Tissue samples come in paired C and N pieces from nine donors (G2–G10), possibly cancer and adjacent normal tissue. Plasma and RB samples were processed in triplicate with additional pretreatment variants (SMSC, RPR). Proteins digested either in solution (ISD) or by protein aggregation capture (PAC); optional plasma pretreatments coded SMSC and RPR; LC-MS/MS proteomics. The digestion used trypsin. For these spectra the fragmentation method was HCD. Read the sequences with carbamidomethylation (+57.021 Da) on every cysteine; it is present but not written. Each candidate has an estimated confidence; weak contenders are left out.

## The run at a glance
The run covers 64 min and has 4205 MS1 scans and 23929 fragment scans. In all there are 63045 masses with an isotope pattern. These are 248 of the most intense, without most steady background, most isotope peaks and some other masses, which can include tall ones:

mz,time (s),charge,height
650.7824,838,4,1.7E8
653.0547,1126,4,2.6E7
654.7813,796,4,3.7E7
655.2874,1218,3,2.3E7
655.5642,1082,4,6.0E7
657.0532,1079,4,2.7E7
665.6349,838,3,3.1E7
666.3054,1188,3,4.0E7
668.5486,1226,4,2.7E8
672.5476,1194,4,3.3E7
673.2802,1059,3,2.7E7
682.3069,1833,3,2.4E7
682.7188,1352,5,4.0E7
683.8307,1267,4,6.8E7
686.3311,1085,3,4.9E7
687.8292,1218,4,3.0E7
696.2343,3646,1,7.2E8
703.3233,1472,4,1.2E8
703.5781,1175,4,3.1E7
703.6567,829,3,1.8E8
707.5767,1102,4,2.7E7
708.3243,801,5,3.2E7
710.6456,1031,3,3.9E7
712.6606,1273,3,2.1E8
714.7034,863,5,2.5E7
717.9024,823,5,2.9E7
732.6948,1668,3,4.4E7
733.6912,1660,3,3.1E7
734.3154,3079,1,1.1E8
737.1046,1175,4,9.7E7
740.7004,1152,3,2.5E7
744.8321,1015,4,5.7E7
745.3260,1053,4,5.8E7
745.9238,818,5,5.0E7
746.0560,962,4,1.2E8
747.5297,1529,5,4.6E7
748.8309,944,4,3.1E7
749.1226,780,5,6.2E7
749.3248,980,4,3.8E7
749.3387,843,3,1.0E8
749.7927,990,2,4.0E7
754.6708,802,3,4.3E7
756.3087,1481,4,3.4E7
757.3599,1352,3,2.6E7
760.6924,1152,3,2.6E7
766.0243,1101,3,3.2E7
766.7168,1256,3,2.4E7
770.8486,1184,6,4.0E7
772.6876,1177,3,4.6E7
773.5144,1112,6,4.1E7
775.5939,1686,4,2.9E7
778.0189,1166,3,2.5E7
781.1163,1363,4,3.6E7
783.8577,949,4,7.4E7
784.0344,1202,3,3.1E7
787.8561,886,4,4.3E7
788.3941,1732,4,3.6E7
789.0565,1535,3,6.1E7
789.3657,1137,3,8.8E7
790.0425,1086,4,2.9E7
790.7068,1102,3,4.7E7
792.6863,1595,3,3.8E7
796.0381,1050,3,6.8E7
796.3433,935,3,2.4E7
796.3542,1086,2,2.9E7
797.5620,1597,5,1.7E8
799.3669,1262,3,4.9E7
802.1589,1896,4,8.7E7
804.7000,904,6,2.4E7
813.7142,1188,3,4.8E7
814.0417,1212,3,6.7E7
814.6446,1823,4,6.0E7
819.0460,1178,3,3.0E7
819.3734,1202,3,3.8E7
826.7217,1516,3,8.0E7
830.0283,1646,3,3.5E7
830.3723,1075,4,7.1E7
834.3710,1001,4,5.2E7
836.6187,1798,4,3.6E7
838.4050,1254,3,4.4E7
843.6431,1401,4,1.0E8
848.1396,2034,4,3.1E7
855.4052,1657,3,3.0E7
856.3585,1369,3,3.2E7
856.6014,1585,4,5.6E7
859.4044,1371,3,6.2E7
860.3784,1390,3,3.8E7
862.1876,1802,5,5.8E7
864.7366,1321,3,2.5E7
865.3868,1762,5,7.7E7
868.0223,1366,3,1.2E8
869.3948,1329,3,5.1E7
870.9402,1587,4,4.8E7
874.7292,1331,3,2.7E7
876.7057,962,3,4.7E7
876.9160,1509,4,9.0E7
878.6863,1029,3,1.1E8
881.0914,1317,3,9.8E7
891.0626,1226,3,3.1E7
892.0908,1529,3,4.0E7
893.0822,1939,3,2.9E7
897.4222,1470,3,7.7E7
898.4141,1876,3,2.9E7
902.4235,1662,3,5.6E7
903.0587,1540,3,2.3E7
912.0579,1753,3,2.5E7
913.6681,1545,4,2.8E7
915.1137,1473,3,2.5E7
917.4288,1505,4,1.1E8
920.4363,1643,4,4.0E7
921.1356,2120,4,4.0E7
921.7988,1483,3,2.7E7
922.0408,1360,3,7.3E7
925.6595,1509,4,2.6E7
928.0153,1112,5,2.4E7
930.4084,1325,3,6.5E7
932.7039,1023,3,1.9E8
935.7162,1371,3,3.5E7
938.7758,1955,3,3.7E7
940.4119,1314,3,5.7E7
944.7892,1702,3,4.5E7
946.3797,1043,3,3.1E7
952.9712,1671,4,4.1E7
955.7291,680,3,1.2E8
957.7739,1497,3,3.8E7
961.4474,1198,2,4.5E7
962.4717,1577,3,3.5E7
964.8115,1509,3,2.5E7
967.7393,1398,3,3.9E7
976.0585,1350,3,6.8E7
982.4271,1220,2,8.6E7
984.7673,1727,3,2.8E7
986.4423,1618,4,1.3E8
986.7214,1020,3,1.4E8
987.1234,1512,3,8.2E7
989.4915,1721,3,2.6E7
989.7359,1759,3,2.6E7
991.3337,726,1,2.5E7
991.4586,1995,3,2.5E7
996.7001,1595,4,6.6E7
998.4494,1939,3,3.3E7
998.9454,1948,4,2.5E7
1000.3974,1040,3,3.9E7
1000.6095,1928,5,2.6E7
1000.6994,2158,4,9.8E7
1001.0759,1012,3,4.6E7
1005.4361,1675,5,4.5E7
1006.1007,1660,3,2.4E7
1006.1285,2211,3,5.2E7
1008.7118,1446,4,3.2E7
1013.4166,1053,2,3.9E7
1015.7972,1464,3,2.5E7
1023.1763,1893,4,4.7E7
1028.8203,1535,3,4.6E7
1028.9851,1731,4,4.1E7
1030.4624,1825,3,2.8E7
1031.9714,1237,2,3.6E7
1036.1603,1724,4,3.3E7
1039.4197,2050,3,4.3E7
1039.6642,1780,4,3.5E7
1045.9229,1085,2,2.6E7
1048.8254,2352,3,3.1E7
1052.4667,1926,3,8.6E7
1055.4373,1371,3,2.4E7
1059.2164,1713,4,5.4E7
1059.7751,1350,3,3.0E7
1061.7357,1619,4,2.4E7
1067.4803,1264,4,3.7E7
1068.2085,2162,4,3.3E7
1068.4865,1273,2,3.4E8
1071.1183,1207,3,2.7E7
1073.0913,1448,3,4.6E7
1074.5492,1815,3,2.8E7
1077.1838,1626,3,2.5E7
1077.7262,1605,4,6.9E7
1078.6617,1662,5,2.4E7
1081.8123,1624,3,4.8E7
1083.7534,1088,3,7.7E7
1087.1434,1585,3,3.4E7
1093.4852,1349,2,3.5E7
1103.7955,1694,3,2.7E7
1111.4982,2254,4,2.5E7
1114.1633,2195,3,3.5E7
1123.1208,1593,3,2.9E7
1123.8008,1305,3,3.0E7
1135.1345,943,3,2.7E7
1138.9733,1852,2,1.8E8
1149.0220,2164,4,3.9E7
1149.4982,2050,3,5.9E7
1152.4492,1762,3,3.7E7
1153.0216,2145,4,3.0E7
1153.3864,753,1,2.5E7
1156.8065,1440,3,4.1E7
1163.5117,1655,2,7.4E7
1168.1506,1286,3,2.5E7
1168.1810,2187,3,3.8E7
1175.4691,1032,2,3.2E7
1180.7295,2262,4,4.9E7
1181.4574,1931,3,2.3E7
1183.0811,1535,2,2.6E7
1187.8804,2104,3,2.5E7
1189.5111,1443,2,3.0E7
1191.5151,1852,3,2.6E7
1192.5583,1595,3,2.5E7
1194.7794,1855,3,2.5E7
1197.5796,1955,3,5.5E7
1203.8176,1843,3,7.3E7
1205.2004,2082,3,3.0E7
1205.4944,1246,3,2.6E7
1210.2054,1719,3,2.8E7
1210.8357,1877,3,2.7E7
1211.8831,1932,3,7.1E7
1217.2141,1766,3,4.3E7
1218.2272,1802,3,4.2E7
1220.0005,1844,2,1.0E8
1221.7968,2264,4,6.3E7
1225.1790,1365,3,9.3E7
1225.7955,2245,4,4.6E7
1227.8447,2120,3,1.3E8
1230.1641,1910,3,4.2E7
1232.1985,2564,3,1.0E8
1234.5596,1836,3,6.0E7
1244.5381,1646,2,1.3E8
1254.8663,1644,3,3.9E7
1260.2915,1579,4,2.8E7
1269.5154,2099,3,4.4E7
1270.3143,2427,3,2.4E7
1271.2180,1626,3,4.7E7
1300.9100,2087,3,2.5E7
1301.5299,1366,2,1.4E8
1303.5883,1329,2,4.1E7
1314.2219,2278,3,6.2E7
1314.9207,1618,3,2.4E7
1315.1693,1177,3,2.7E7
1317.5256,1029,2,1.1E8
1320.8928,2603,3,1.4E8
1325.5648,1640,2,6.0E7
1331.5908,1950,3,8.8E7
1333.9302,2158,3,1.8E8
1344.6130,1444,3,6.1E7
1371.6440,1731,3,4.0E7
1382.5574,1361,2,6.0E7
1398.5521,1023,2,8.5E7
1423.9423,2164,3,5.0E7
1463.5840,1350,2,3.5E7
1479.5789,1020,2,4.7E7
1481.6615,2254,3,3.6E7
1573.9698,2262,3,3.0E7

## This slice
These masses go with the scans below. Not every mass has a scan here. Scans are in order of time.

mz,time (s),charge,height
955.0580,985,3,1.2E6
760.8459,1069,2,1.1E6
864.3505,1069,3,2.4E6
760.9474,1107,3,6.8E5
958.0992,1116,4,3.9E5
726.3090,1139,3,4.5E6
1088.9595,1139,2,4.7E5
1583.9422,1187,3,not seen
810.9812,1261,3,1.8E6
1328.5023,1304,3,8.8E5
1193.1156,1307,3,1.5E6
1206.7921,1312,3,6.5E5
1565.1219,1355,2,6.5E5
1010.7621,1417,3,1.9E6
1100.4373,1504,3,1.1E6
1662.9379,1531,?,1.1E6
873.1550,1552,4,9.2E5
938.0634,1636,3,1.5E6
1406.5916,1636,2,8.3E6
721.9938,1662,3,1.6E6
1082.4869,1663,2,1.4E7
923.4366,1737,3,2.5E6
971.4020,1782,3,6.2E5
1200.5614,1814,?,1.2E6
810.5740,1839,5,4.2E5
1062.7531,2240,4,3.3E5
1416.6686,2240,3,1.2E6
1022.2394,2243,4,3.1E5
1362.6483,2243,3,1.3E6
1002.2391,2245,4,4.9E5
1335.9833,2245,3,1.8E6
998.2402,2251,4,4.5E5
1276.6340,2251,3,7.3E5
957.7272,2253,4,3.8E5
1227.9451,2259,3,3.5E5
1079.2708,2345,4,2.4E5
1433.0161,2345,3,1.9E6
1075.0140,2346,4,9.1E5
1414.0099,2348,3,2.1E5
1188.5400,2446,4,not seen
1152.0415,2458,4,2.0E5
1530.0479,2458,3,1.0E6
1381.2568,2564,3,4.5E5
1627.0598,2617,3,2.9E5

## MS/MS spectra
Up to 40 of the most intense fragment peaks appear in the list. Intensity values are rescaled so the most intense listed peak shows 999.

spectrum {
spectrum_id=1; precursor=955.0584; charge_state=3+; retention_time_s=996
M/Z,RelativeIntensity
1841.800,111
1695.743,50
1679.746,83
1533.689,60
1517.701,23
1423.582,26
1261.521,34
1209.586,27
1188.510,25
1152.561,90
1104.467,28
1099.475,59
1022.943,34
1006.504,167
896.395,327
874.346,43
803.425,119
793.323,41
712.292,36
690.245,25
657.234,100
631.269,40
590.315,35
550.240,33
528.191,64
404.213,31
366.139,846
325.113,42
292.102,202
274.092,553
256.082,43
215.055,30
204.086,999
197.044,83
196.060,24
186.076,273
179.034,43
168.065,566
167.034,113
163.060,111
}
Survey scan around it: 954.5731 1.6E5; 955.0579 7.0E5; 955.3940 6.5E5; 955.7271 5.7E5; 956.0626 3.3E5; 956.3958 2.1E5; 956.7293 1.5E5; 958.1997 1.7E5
Peak annotations:
ion	m/z
HexNAc-2H2O	168.07
HexNAc-H2O	186.08
HexNAc	204.09
NeuAc-H2O	274.09
NeuAc	292.10
HexHexNAc	366.14
y4	404.21
Hex2HexNAc	528.19
y6	590.32
HexHexNAcNeuAc	657.23
Y0	803.43
Y1	1006.50
Y1+Fuc	1152.56
Y2	1209.59
Y4	1533.69
Y5	1695.74
First choice: N[Glycan:HexNAc4Hex5Fuc1NeuAc1]VSVAEGK
Est. probability: 90%

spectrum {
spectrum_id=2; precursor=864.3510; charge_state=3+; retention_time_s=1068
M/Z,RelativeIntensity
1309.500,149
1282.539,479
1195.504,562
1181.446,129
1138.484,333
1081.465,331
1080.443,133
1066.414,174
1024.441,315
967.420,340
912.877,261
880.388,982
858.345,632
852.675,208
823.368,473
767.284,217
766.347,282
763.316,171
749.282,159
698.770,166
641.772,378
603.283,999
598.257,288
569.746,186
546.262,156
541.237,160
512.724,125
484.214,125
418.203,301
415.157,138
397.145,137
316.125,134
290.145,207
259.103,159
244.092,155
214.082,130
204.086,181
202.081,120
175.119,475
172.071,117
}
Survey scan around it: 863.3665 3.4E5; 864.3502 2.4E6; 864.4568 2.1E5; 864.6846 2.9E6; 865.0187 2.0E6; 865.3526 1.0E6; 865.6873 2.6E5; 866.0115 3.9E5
Peak annotations:
ion	m/z
y9^2	484.21
y10^2	512.72
y11^2	541.24
y12^2	598.26
p-H2O^3	858.35
y9	967.42
y10	1024.44
y11	1081.47
y12	1195.50
First choice: APGS[Phospho]DPFMSSGQGPNGGMGDPYSRAA
Est. probability: 25%
Close rivals: APGSDPFMS[Phospho]SGQGPNGGMGDPYSRAA (confidence 15%); APGSDPFMSS[Phospho]GQGPNGGMGDPYSRAA (confidence 10%)
Same sequence; the site is what is uncertain.

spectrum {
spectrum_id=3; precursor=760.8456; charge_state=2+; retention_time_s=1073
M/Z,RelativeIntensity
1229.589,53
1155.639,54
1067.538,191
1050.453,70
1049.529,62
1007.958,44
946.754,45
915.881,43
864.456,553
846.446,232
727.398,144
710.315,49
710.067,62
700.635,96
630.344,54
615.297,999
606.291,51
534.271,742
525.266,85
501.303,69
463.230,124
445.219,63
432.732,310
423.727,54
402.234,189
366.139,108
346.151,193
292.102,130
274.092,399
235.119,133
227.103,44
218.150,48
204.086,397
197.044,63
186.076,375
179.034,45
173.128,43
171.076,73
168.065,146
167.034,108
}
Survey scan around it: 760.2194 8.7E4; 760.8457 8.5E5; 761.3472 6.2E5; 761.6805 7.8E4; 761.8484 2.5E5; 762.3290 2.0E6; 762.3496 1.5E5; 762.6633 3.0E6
Peak annotations:
ion	m/z
HexNAc-2H2O	168.07
HexNAc-H2O	186.08
HexNAc	204.09
y2	218.15
internal PE	227.10
b2	235.12
NeuAc-H2O	274.09
NeuAc	292.10
b3-H2O	346.15
HexHexNAc	366.14
y4	402.23
Y0^2	432.73
b4-H2O	445.22
b4	463.23
y5	501.30
Y1^2	534.27
y6	630.34
y7	727.40
Y0	864.46
Y1	1067.54
First choice: HPEVPS[Glycan:O-HexNAc1Hex1NeuAc1]AK
Est. probability: 90%

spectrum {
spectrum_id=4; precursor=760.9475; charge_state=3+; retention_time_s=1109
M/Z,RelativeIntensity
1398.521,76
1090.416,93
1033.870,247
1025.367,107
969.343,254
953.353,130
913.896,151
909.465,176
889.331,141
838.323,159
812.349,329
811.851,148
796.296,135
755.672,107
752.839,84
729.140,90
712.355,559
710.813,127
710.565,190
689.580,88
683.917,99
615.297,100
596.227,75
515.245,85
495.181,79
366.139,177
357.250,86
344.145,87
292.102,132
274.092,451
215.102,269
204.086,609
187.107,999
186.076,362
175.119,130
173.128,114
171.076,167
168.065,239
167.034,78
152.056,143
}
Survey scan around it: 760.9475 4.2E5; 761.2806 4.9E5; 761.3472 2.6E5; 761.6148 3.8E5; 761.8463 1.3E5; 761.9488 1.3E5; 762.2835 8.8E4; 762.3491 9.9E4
Peak annotations:
ion	m/z
y1	175.12
a2	187.11
b2	215.10
b3	344.15
y3	495.18
y4	596.23
y16^3	689.58
y12^2	796.30
y6	838.32
y14^2	889.33
y7	953.35
y15^2	969.34
y16^2	1033.87
y8	1090.42
First choice: DVECGEGHFCHDNQTCCR
Est. probability: 99%

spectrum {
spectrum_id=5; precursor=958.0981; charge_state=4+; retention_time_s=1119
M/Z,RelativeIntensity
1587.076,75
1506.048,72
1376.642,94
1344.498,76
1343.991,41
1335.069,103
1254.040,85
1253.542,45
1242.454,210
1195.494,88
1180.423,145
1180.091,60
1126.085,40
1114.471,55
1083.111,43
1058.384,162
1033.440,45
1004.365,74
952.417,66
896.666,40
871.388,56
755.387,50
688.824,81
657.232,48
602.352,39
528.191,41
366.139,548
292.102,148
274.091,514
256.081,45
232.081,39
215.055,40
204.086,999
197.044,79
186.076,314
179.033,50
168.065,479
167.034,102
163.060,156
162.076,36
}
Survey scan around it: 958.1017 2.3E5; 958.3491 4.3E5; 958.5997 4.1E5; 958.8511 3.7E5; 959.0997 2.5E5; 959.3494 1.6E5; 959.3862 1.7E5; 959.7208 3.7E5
Peak annotations: no ion series assigned
First choice: unidentified

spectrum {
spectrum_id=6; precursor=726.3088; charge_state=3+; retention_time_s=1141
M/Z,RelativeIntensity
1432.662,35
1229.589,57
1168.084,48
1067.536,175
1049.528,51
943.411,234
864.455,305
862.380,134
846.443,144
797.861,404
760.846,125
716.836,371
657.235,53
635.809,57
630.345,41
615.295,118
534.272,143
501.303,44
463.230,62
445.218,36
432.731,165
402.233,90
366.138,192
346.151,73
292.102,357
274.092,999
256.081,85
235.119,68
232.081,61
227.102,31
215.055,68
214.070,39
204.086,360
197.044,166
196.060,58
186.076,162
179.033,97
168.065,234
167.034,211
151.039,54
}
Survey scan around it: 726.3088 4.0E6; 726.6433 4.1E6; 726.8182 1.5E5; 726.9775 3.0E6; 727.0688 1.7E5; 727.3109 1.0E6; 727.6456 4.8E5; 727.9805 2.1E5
Peak annotations:
ion	m/z
HexNAc-2H2O	168.07
HexNAc-H2O	186.08
HexNAc	204.09
internal PE	227.10
b2	235.12
NeuAc-H2O	274.09
NeuAc	292.10
b3-H2O	346.15
HexHexNAc	366.14
y4	402.23
Y0^2	432.73
b4-H2O	445.22
b4	463.23
y5	501.30
Y1^2	534.27
y6	630.35
HexHexNAcNeuAc	657.24
Y0	864.46
Y1	1067.54
First choice: HPEVPS[Glycan:O-HexNAc2Hex2NeuAc2]AK
Est. probability: 90%

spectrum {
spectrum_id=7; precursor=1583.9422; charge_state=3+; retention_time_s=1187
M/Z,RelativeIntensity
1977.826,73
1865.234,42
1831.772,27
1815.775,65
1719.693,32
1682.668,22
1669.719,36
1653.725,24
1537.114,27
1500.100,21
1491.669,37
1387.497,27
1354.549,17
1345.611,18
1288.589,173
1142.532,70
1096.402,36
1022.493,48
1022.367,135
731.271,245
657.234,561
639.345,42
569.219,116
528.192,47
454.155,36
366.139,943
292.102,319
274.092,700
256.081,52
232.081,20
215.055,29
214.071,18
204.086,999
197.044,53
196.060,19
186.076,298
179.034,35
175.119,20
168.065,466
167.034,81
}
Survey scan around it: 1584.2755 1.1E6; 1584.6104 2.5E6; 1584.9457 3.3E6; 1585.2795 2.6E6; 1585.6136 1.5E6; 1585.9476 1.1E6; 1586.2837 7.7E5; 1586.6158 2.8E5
Peak annotations:
ion	m/z
HexNAc-2H2O	168.07
y1	175.12
HexNAc-H2O	186.08
HexNAc	204.09
NeuAc-H2O	274.09
NeuAc	292.10
HexHexNAc	366.14
Hex2HexNAc	528.19
y5	639.35
HexHexNAcNeuAc	657.23
Y1	1142.53
Y1+Fuc	1288.59
Y2	1345.61
Y2+Fuc	1491.67
Y4	1669.72
Y5	1831.77
First choice: ANDTSYIR with an N-glycan of about 3809 Da, composition not settled, taking the precursor as the M+1 isotope peak
Est. probability: 90%

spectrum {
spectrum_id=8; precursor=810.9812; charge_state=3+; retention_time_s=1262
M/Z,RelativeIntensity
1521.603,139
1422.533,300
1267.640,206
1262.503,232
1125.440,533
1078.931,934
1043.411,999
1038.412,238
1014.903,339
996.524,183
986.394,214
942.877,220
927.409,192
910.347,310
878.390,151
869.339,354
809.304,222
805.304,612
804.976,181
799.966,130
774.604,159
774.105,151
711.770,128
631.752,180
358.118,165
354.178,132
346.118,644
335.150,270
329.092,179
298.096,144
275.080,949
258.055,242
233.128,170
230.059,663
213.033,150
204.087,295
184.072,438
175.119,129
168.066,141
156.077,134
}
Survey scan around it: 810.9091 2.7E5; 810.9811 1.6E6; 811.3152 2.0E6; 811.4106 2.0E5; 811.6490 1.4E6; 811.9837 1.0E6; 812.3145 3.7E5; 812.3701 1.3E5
Peak annotations:
ion	m/z
y1	175.12
b2-NH3	258.06
b2	275.08
internal CH	298.10
b3-NH3	329.09
y2	335.15
b3	346.12
y10^2	631.75
y11^2	711.77
p-H2O^3	804.98
p-NH3^3	805.30
y6	809.30
y14^2	869.34
b9	910.35
y15^2	942.88
y16^2	986.39
y17^2	1014.90
y8	1038.41
y18^2	1043.41
y19^2	1078.93
y9	1125.44
y10	1262.50
y11	1422.53
b14	1521.60
First choice: CNAGGSFSEVCHSQTGQCECR
Est. probability: 99%

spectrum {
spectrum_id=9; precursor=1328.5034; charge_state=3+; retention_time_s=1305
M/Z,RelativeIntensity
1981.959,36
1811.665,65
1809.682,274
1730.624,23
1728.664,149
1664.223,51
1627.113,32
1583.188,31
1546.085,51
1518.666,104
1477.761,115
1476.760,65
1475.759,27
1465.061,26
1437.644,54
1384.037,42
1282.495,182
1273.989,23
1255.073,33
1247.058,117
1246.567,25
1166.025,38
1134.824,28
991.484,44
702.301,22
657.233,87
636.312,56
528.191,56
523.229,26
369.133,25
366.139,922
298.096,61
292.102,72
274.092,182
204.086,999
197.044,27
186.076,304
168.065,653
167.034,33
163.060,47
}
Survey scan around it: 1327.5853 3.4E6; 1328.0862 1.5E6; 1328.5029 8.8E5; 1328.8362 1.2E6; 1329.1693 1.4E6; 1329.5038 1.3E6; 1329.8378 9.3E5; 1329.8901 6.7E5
Peak annotations:
ion	m/z
HexNAc-2H2O	168.07
HexNAc-H2O	186.08
HexNAc	204.09
b2	298.10
HexHexNAc	366.14
b3	369.13
y4	523.23
Hex2HexNAc	528.19
y5	636.31
b6	702.30
Y1^2	1282.50
Y2^2	1384.04
Y3^2	1465.06
Y4^2	1546.09
Y5^2	1627.11
First choice: CHAGYIGDNCNCSTDISTCR plus an N-glycan near 1623 Da; its composition is open
Est. probability: 90%

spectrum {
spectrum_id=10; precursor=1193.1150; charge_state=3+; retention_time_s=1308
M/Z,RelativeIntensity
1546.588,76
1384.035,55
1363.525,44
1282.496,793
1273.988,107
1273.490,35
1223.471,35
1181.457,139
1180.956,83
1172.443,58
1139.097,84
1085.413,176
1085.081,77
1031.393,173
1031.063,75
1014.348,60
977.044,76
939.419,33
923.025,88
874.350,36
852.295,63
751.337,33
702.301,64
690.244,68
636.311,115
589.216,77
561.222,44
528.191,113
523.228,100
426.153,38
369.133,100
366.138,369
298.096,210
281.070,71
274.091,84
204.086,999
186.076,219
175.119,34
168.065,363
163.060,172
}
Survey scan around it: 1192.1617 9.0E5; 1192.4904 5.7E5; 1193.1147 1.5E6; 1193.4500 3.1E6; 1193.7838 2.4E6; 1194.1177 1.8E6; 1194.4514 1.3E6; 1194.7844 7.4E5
Peak annotations:
ion	m/z
HexNAc-2H2O	168.07
y1	175.12
HexNAc-H2O	186.08
HexNAc	204.09
b2	298.10
HexHexNAc	366.14
b3	369.13
b4	426.15
y4	523.23
Hex2HexNAc	528.19
a5	561.22
b5	589.22
y5	636.31
b6	702.30
y6	751.34
b8	874.35
Y2^3	923.03
y8	939.42
Y3^3	977.04
Y4^3	1031.06
Y4^3 13C	1031.39
Y5^3	1085.08
Y5^3 13C	1085.41
Y0^2	1180.96
Y0^2 13C	1181.46
Y1^2	1282.50
Y2^2	1384.04
First choice: CHAGYIGDNCNCSTDISTCR carrying about 1216 Da of N-glycan of unsettled composition
Est. probability: 90%

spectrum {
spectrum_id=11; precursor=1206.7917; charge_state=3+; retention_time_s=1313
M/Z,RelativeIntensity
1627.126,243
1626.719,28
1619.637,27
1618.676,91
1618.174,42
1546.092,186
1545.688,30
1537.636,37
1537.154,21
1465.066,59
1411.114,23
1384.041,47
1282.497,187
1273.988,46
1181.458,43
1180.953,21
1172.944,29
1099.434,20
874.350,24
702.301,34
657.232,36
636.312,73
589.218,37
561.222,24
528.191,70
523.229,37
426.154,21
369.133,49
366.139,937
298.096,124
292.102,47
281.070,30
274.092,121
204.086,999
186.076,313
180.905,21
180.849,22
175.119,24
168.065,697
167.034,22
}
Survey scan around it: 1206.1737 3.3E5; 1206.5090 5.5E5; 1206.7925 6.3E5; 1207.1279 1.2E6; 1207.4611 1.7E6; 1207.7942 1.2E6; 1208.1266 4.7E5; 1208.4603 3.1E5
Peak annotations:
ion	m/z
HexNAc-2H2O	168.07
y1	175.12
HexNAc-H2O	186.08
HexNAc	204.09
b2	298.10
HexHexNAc	366.14
b3	369.13
b4	426.15
y4	523.23
Hex2HexNAc	528.19
a5	561.22
b5	589.22
y5	636.31
b6	702.30
b8	874.35
Y0^2	1180.95
Y0^2 13C	1181.46
Y1^2	1282.50
Y2^2	1384.04
Y3^2	1465.07
Y4^2	1546.09
Y5^2	1627.13
First choice: CHAGYIGDNCNCSTDISTCR with an N-glycan of about 1257 Da, composition not settled
Est. probability: 90%

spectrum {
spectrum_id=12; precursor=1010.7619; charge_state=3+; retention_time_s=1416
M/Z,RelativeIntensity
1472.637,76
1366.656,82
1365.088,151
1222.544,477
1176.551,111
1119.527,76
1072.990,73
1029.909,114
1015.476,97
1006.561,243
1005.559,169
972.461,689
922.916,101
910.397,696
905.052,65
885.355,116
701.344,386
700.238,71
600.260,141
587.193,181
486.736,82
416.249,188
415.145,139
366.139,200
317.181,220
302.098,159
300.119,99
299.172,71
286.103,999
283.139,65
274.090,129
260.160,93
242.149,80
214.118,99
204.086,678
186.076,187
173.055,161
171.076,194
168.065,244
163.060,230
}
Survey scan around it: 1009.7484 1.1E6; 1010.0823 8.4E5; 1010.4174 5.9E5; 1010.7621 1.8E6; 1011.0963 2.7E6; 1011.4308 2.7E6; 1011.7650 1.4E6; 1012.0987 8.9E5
Peak annotations:
ion	m/z
internal P[Oxidation]G	171.08
b2	173.06
y2-H2O	242.15
y2	260.16
internal GPQ	283.14
internal P[Oxidation]GD	286.10
y3-H2O	299.17
internal GEP[Oxidation]	300.12
b3	302.10
y3	317.18
b4	415.15
y4	416.25
y10^2	486.74
b6	587.19
internal P[Oxidation]GEDGK	600.26
b7	700.24
y7	701.34
y28^3	910.40
y19^2	922.92
y10	972.46
y21^2	1015.48
b21^2	1029.91
y22^2	1072.99
y11	1119.53
y12	1176.55
y25^2	1222.54
y28^2	1365.09
First choice: DGEP[Oxidation]GDP[Oxidation]GEDGKP[Oxidation]GDTGPQGFP[Oxidation]GTP[Oxidation]GDVGP[Oxidation]K
Est. probability: 70%

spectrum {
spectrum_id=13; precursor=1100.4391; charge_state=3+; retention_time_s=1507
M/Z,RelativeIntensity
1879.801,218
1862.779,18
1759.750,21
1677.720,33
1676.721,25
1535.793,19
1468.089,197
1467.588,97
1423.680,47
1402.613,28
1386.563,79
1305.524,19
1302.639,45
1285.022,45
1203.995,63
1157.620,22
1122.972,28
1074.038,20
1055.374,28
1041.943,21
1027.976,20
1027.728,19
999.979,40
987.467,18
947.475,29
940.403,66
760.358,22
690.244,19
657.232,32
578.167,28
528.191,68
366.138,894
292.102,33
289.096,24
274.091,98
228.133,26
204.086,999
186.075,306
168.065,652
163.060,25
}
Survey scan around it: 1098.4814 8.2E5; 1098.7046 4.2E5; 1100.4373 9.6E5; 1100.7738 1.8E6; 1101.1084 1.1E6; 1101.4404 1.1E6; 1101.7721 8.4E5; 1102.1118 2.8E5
Peak annotations: no ion series assigned
First choice: unassigned

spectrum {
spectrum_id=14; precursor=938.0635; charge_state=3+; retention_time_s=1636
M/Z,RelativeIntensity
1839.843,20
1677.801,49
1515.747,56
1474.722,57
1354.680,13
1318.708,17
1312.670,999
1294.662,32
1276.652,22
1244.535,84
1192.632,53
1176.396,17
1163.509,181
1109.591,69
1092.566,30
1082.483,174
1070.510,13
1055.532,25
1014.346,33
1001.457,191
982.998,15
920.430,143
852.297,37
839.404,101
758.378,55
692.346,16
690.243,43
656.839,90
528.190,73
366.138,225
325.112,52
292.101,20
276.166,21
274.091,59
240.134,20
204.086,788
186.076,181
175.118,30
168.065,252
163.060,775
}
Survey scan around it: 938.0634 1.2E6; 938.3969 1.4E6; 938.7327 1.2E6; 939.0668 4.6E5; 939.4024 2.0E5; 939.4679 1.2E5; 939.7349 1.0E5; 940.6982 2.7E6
Peak annotations:
ion	m/z
HexNAc-2H2O	168.07
y1	175.12
HexNAc-H2O	186.08
HexNAc	204.09
b3-H2O	240.13
y2	276.17
HexHexNAc	366.14
Hex2HexNAc	528.19
Y1^2	656.84
Y2^2	758.38
Y3^2	839.40
Y4^2	920.43
Y5^2	1001.46
Y0	1109.59
Y1	1312.67
Y2	1515.75
Y3	1677.80
Y4	1839.84
First choice: GSLSYLNVTR, glycosylated (about 1703 Da of glycan, composition uncertain)
Est. probability: 90%

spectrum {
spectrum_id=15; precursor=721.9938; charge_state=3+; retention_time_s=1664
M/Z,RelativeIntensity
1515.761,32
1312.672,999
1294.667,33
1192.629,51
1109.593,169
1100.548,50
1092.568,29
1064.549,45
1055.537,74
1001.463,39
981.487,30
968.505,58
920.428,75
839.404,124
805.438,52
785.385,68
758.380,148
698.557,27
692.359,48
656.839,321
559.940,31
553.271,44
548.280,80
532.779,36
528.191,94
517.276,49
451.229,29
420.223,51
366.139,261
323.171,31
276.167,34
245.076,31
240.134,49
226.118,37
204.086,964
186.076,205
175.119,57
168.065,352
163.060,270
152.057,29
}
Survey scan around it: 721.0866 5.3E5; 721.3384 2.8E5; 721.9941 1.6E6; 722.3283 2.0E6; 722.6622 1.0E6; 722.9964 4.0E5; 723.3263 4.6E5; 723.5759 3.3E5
Peak annotations:
ion	m/z
HexNAc-2H2O	168.07
y1	175.12
HexNAc-H2O	186.08
HexNAc	204.09
b3-H2O	240.13
y2	276.17
HexHexNAc	366.14
Hex2HexNAc	528.19
Y3^3	559.94
Y1^2	656.84
Y2^2	758.38
Y3^2	839.40
Y4^2	920.43
Y5^2	1001.46
Y0	1109.59
Y1	1312.67
Y2	1515.76
First choice: GSLSYLN[Glycan:HexNAc2Hex4]VTR
Est. probability: 90%

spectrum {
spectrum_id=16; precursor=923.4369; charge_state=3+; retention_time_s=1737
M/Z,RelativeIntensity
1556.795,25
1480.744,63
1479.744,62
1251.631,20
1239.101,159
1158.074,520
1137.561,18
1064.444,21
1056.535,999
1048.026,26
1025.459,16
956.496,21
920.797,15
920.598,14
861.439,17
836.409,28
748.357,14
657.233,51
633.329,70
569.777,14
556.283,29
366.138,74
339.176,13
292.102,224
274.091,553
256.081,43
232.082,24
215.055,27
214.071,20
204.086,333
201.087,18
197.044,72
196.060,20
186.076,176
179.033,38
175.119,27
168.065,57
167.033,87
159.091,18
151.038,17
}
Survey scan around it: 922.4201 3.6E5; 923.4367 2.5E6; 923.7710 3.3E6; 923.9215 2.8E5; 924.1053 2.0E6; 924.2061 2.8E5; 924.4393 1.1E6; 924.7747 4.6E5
Peak annotations:
ion	m/z
HexNAc-2H2O	168.07
y1	175.12
HexNAc-H2O	186.08
b2	201.09
HexNAc	204.09
NeuAc-H2O	274.09
NeuAc	292.10
HexHexNAc	366.14
b6	556.28
b11^2	569.78
y6	633.33
HexHexNAcNeuAc	657.23
y7	748.36
y8	861.44
y18^2	956.50
b10	1025.46
Y0^2	1056.54
Y1^2	1158.07
b12	1251.63
b14	1479.74
b14 13C	1480.74
y14	1556.80
First choice: AEAGARPEENLILDAQATSR, carrying O-linked sugar of composition HexNAc1Hex1NeuAc1 (+656.228 Da) at an undetermined site
Est. probability: 90%

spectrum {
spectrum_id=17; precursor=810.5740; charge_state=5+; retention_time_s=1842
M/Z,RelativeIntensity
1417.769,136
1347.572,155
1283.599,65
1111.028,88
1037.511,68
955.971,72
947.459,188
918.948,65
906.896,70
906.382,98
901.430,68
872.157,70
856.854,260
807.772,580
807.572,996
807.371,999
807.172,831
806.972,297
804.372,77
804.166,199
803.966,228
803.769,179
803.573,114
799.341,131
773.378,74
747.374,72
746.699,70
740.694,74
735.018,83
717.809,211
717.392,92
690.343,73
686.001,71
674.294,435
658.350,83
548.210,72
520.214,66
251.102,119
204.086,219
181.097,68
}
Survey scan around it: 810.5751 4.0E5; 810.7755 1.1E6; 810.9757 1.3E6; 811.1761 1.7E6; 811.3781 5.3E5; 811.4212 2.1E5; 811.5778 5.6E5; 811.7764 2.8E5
Peak annotations:
ion	m/z
internal YS	251.10
b5-NH3	548.21
y6	658.35
y12^2	674.29
b14-NH3^2	690.34
y13^2	717.81
b22^3	746.70
y7	773.38
y14^2	799.34
p-H2O^5	806.97
p-NH3^5	807.17
p-NH3^5 13C	807.37
p-NH3^5 13C2	807.57
p-NH3^5 13C3	807.77
y15^2	856.85
y8	901.43
y16^2	906.38
b18-NH3^2	918.95
b19-NH3^2	947.46
b19^2	955.97
b22-NH3^2	1111.03
y12	1347.57
First choice: QSPDHPTVGAGVLHITENGPTEVDYSPSDM[Oxidation]QDSSLSHK
Est. probability: 60%

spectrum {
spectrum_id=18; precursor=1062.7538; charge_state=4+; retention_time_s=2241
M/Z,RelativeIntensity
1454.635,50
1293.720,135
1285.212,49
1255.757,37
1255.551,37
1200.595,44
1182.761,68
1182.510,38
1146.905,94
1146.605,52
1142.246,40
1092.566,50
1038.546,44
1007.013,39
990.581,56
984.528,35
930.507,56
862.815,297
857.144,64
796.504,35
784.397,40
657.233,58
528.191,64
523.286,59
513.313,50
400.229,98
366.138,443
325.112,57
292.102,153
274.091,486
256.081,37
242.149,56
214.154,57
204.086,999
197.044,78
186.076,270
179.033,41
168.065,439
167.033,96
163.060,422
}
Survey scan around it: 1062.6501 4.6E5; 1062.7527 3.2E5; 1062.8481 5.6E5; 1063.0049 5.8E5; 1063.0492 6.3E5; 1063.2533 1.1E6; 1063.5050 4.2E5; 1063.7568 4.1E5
Peak annotations:
ion	m/z
HexNAc-2H2O	168.07
HexNAc-H2O	186.08
HexNAc	204.09
a2	214.15
b2	242.15
HexHexNAc	366.14
y4	400.23
y5	513.31
b5-NH3	523.29
Hex2HexNAc	528.19
y8	796.50
Y1^3	862.82
Y2^3	930.51
Y3^3	984.53
y10	990.58
Y4^3	1038.55
Y5^3	1092.57
Y1^2	1293.72
First choice: QLINALQINNTAVGHALVLPAGR plus an N-glycan near 1865 Da; its composition is open
Est. probability: 90%

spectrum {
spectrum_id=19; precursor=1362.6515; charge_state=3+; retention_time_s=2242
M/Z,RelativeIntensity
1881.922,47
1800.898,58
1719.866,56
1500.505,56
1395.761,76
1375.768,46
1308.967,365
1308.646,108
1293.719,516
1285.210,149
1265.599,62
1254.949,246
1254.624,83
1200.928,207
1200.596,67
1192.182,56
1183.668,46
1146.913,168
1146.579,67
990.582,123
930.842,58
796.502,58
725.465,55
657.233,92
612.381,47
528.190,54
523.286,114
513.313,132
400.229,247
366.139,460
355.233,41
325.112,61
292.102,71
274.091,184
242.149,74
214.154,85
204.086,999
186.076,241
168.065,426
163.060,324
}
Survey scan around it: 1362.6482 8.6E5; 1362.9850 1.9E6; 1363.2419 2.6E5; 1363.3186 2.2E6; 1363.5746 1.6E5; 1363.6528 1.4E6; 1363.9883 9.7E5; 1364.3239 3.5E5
Peak annotations:
ion	m/z
HexNAc-2H2O	168.07
HexNAc-H2O	186.08
HexNAc	204.09
a2	214.15
b2	242.15
b3	355.23
HexHexNAc	366.14
y4	400.23
y5	513.31
b5-NH3	523.29
Hex2HexNAc	528.19
y6	612.38
y7	725.47
y8	796.50
y10	990.58
Y0^2	1192.18
Y1^2	1293.72
y14	1375.77
First choice: QLINALQINNTAVGHALVLPAGR, glycosylated (about 1703 Da of glycan, composition uncertain)
Est. probability: 90%

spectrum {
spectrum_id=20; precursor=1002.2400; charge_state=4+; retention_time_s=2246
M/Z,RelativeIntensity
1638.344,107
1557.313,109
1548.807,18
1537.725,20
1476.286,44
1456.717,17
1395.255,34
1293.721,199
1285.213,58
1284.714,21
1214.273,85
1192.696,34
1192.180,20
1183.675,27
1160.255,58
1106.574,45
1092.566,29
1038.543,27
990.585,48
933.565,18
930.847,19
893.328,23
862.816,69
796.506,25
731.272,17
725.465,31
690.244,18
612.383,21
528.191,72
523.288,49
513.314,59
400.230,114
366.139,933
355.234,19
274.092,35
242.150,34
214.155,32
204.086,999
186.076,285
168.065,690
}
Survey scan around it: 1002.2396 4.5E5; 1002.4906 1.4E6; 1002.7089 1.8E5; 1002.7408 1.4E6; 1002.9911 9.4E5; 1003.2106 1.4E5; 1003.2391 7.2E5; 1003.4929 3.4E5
Peak annotations:
ion	m/z
HexNAc-2H2O	168.07
HexNAc-H2O	186.08
HexNAc	204.09
a2	214.16
b2	242.15
b3	355.23
HexHexNAc	366.14
y4	400.23
y5	513.31
b5-NH3	523.29
Hex2HexNAc	528.19
y6	612.38
y7	725.47
y8	796.51
Y1^3	862.82
y9	933.57
y10	990.59
Y4^3	1038.54
Y5^3	1092.57
Y0^2	1192.18
Y1^2	1293.72
Y2^2	1395.26
Y3^2	1476.29
Y4^2	1557.31
Y5^2	1638.34
First choice: QLINALQINNTAVGHALVLPAGR, glycosylated (about 1623 Da of glycan, composition uncertain)
Est. probability: 90%

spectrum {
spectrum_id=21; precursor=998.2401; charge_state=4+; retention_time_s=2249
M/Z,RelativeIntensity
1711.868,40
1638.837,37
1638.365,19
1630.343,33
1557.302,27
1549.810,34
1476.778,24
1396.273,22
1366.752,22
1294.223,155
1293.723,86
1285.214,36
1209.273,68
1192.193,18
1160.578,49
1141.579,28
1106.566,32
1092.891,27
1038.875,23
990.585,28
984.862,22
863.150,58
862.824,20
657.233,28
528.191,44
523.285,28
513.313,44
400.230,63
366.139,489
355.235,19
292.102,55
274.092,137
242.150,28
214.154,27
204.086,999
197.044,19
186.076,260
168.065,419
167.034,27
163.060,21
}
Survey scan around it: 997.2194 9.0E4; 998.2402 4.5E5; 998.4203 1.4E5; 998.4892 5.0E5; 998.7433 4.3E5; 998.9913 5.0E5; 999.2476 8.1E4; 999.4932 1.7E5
Peak annotations:
ion	m/z
HexNAc-2H2O	168.07
HexNAc-H2O	186.08
HexNAc	204.09
a2	214.15
b2	242.15
b3	355.24
HexHexNAc	366.14
y4	400.23
y5	513.31
b5-NH3	523.29
Hex2HexNAc	528.19
Y1^3	862.82
y10	990.59
Y0^2	1192.19
Y1^2	1293.72
Y1^2 13C	1294.22
Y1+Fuc^2	1366.75
Y4^2	1557.30
First choice: QLINALQINNTAVGHALVLPAGR plus an N-glycan near 1607 Da; its composition is open
Est. probability: 90%

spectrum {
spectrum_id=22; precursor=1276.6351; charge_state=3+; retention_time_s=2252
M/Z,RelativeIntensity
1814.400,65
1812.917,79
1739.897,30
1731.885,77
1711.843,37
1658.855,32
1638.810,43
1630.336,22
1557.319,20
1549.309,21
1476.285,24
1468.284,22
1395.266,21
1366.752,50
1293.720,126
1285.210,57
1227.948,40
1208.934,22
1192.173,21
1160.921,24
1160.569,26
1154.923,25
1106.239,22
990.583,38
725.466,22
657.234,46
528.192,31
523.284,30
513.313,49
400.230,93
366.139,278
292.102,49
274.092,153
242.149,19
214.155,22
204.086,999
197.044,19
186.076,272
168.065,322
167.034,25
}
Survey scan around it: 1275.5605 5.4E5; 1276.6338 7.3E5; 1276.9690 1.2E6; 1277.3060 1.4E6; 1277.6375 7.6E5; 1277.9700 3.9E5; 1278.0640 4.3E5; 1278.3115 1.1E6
Peak annotations:
ion	m/z
HexNAc-2H2O	168.07
HexNAc-H2O	186.08
HexNAc	204.09
a2	214.16
b2	242.15
HexHexNAc	366.14
y4	400.23
y5	513.31
b5-NH3	523.28
Hex2HexNAc	528.19
y7	725.47
y10	990.58
Y0^2	1192.17
Y1^2	1293.72
Y1+Fuc^2	1366.75
Y2^2	1395.27
Y2+Fuc^2	1468.28
Y3^2	1476.29
Y4^2	1557.32
First choice: QLINALQINNTAVGHALVLPAGR carrying about 1445 Da of N-glycan of unsettled composition
Est. probability: 90%

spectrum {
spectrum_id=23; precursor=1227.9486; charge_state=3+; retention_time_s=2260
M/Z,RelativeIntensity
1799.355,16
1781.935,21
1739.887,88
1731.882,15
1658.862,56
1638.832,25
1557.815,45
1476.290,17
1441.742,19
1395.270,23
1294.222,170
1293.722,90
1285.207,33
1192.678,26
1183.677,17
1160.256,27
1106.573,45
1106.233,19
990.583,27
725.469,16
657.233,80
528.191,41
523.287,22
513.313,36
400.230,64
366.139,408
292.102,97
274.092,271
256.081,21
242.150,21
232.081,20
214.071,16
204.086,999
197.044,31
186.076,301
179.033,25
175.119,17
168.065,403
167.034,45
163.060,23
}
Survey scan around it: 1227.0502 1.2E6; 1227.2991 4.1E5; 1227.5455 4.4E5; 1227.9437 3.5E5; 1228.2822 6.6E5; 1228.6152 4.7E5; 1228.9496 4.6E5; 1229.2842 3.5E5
Peak annotations:
ion	m/z
HexNAc-2H2O	168.07
y1	175.12
HexNAc-H2O	186.08
HexNAc	204.09
b2	242.15
HexHexNAc	366.14
y4	400.23
y5	513.31
b5-NH3	523.29
Hex2HexNAc	528.19
y7	725.47
y10	990.58
Y1^2	1293.72
Y1^2 13C	1294.22
Y2^2	1395.27
Y3^2	1476.29
First choice: QLINALQINNTAVGHALVLPAGR plus an N-glycan near 1298 Da; its composition is open
Est. probability: 90%

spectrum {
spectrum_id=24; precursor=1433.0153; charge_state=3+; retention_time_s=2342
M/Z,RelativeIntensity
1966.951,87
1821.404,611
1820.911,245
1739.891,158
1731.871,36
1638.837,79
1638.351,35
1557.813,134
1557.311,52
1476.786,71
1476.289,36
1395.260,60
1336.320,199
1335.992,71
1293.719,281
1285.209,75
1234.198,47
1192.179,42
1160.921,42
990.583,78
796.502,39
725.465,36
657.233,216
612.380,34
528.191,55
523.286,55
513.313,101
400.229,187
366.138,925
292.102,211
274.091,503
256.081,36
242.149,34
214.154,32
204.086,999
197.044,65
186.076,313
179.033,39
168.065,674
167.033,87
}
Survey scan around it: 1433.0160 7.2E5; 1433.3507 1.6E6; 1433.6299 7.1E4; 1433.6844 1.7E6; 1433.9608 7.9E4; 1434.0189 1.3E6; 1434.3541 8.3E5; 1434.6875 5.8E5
Peak annotations:
ion	m/z
HexNAc-2H2O	168.07
HexNAc-H2O	186.08
HexNAc	204.09
a2	214.15
b2	242.15
NeuAc-H2O	274.09
NeuAc	292.10
HexHexNAc	366.14
y4	400.23
y5	513.31
b5-NH3	523.29
Hex2HexNAc	528.19
y6	612.38
HexHexNAcNeuAc	657.23
y7	725.47
y8	796.50
y10	990.58
Y0^2	1192.18
Y1^2	1293.72
Y2^2	1395.26
Y3^2	1476.29
Y3^2 13C	1476.79
Y4^2	1557.31
Y4^2 13C	1557.81
Y5^2	1638.35
First choice: QLINALQIN[Glycan:HexNAc4Hex5NeuAc1]NTAVGHALVLPAGR
Est. probability: 90%

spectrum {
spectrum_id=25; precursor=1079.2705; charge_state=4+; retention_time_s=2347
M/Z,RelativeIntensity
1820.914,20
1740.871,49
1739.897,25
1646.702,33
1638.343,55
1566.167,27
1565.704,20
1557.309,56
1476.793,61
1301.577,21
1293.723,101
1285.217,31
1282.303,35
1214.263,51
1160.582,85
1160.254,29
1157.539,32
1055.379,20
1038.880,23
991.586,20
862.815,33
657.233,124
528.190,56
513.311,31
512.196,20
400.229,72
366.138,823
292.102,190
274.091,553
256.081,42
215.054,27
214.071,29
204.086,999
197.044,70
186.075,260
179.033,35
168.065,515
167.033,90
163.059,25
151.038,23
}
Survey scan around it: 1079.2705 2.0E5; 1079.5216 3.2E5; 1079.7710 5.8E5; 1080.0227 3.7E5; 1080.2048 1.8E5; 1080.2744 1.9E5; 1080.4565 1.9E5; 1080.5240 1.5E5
Peak annotations: no ion series assigned
First choice: no confident match

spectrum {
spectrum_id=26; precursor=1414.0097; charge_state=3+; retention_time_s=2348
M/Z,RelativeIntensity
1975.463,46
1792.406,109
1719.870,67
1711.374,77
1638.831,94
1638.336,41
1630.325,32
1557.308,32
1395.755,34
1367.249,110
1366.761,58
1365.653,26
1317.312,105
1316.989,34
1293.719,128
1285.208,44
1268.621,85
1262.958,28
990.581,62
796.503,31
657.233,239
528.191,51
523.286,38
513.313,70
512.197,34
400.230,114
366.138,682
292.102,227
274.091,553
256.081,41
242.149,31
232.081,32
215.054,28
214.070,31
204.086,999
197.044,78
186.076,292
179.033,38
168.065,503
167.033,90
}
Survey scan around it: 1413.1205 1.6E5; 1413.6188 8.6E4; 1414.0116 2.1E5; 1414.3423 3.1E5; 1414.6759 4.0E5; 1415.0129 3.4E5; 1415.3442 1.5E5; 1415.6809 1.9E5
Peak annotations:
ion	m/z
HexNAc-2H2O	168.07
HexNAc-H2O	186.08
HexNAc	204.09
b2	242.15
NeuAc-H2O	274.09
NeuAc	292.10
HexHexNAc	366.14
y4	400.23
HexHexNAcFuc	512.20
y5	513.31
b5-NH3	523.29
Hex2HexNAc	528.19
HexHexNAcNeuAc	657.23
y8	796.50
y10	990.58
Y1^2	1293.72
Y4^2	1557.31
Y5^2	1638.34
Y5^2 13C	1638.83
First choice: QLINALQIN[Glycan:HexNAc3Hex5Fuc1NeuAc1]NTAVGHALVLPAGR
Est. probability: 90%

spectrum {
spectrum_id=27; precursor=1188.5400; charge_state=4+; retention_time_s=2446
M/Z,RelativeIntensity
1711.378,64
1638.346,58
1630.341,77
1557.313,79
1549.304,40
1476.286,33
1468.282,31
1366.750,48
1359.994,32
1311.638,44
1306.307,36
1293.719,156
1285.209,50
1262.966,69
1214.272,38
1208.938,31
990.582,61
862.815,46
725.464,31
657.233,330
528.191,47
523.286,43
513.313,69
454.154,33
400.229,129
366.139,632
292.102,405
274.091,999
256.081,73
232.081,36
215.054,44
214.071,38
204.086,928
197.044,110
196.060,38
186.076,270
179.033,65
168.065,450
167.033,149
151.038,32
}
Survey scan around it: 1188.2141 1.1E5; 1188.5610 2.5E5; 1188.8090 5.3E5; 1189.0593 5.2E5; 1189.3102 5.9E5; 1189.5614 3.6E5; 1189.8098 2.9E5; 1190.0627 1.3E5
Peak annotations: no ion series assigned
First choice: not identified

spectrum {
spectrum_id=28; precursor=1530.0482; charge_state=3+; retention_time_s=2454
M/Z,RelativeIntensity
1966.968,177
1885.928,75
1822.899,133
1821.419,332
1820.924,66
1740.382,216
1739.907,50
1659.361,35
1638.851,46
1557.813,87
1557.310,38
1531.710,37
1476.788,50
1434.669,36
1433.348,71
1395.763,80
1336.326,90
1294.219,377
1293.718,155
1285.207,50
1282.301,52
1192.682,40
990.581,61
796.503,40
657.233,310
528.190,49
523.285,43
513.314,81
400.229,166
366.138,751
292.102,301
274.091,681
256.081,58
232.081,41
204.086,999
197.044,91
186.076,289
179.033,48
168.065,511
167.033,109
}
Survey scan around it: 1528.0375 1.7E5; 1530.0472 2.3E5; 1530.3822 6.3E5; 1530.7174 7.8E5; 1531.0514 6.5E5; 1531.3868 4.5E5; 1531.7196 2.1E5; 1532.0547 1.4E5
Peak annotations: no ion series assigned
First choice: unknown

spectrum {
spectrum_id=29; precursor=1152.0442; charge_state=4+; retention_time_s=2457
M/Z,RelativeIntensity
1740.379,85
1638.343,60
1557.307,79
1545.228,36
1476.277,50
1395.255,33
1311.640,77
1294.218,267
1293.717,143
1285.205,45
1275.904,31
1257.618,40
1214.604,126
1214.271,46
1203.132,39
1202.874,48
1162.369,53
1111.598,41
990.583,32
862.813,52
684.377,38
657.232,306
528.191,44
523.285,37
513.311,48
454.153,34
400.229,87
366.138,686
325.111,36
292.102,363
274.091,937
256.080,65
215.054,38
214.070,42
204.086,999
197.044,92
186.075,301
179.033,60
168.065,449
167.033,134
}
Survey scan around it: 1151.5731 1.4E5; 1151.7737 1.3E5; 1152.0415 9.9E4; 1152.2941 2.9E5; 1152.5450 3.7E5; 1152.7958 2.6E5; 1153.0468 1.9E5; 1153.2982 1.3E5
Peak annotations: no ion series assigned
First choice: none found

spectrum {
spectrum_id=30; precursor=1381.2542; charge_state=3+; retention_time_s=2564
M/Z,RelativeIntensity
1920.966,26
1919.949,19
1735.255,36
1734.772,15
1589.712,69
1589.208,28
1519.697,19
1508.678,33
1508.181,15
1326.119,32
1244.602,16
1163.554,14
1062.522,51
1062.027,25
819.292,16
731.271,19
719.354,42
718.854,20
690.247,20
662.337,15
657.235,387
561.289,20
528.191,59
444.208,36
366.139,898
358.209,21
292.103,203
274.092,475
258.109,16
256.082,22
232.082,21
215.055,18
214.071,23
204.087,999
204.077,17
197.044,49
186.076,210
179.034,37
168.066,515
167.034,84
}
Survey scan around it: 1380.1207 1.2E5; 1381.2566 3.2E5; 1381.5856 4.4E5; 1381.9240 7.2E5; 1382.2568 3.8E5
Peak annotations: no ion series assigned
First choice: unassigned

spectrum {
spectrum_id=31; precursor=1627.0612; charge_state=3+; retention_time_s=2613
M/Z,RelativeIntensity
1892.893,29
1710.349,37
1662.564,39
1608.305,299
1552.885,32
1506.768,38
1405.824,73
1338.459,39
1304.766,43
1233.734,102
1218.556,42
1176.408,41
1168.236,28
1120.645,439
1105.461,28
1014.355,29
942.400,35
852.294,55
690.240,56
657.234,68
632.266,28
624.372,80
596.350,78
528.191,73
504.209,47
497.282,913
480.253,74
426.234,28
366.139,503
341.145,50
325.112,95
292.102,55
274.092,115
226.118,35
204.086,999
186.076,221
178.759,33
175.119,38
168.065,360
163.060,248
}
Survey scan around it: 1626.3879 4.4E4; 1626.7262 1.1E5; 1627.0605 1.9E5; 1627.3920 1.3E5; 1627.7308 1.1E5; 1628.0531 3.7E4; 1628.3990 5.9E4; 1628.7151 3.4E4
Peak annotations:
ion	m/z
HexNAc-2H2O	168.07
y1	175.12
HexNAc-H2O	186.08
HexNAc	204.09
internal PQ	226.12
internal PQD	341.15
HexHexNAc	366.14
internal PLNT	426.23
y4-NH3	480.25
y4	497.28
b4	504.21
Hex2HexNAc	528.19
y5	596.35
internal PLNTVV	624.37
internal PQDYQ	632.27
b7	942.40
b8	1105.46
y10	1120.65
b9	1218.56
y11	1233.73
y12	1304.77
y13	1405.82
Y0^2	1506.77
y14	1552.89
Y1^2	1608.31
b15	1892.89
First choice: YPQDYQFYIQNFTALPLNTVVPPQR, glycosylated (about 1867 Da of glycan, composition uncertain)
Est. probability: 90%

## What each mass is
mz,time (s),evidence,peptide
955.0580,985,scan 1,N[Glycan:HexNAc4Hex5Fuc1NeuAc1]VSVAEGK
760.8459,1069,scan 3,HPEVPS[Glycan:O-HexNAc1Hex1NeuAc1]AK
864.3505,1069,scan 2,APGS[Phospho]DPFMSSGQGPNGGMGDPYSRAA (only a guess)
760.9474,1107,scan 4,DVECGEGHFCHDNQTCCR
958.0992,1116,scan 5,unassigned
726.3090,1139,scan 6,HPEVPS[Glycan:O-HexNAc2Hex2NeuAc2]AK
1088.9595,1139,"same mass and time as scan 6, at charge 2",HPEVPS[Glycan:O-HexNAc2Hex2NeuAc2]AK
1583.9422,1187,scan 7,"ANDTSYIR with an N-glycan of about 3809 Da, composition not settled, taking the precursor as the M+1 isotope peak"
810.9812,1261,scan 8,CNAGGSFSEVCHSQTGQCECR
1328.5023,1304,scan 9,CHAGYIGDNCNCSTDISTCR plus an N-glycan near 1623 Da; its composition is open
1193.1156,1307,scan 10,CHAGYIGDNCNCSTDISTCR plus an N-glycan near 1216 Da; its composition is open
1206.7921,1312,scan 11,CHAGYIGDNCNCSTDISTCR carrying about 1257 Da of N-glycan of unsettled composition
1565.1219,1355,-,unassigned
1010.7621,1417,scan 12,DGEP[Oxidation]GDP[Oxidation]GEDGKP[Oxidation]GDTGPQGFP[Oxidation]GTP[Oxidation]GDVGP[Oxidation]K (uncertain)
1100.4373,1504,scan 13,unassigned
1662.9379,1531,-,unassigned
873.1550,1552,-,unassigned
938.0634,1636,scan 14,"GSLSYLNVTR, glycosylated (about 1703 Da of glycan, composition uncertain)"
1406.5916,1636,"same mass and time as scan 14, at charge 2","GSLSYLNVTR, glycosylated (about 1703 Da of glycan, composition uncertain)"
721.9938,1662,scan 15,GSLSYLN[Glycan:HexNAc2Hex4]VTR
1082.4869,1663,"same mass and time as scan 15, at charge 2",GSLSYLN[Glycan:HexNAc2Hex4]VTR
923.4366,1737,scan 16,"AEAGARPEENLILDAQATSR plus O-linked sugar of composition HexNAc1Hex1NeuAc1 (+656.228 Da), site not determined"
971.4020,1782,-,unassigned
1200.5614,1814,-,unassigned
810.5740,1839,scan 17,QSPDHPTVGAGVLHITENGPTEVDYSPSDM[Oxidation]QDSSLSHK (uncertain)
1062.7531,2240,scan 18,"QLINALQINNTAVGHALVLPAGR, glycosylated (about 1865 Da of glycan, composition uncertain)"
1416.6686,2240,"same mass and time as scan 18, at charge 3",QLINALQINNTAVGHALVLPAGR plus an N-glycan near 1865 Da; its composition is open
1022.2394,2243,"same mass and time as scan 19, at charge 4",QLINALQINNTAVGHALVLPAGR carrying about 1703 Da of N-glycan of unsettled composition
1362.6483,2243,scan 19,QLINALQINNTAVGHALVLPAGR carrying about 1703 Da of N-glycan of unsettled composition
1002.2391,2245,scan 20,QLINALQINNTAVGHALVLPAGR carrying about 1623 Da of N-glycan of unsettled composition
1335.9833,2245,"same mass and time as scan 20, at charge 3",QLINALQINNTAVGHALVLPAGR carrying about 1623 Da of N-glycan of unsettled composition
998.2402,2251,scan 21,"QLINALQINNTAVGHALVLPAGR with an N-glycan of about 1607 Da, composition not settled"
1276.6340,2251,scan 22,"QLINALQINNTAVGHALVLPAGR, glycosylated (about 1445 Da of glycan, composition uncertain)"
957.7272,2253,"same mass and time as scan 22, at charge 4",QLINALQINNTAVGHALVLPAGR carrying about 1445 Da of N-glycan of unsettled composition
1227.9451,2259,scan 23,"QLINALQINNTAVGHALVLPAGR, glycosylated (about 1298 Da of glycan, composition uncertain)"
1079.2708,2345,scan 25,unassigned
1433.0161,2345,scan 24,QLINALQIN[Glycan:HexNAc4Hex5NeuAc1]NTAVGHALVLPAGR
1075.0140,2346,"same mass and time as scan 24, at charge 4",QLINALQIN[Glycan:HexNAc4Hex5NeuAc1]NTAVGHALVLPAGR
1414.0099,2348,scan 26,QLINALQIN[Glycan:HexNAc3Hex5Fuc1NeuAc1]NTAVGHALVLPAGR
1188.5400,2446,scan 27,unassigned
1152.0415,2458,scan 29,unassigned
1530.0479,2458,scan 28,unassigned
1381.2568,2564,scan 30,unassigned
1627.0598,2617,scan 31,YPQDYQFYIQNFTALPLNTVVPPQR carrying about 1867 Da of N-glycan of unsettled composition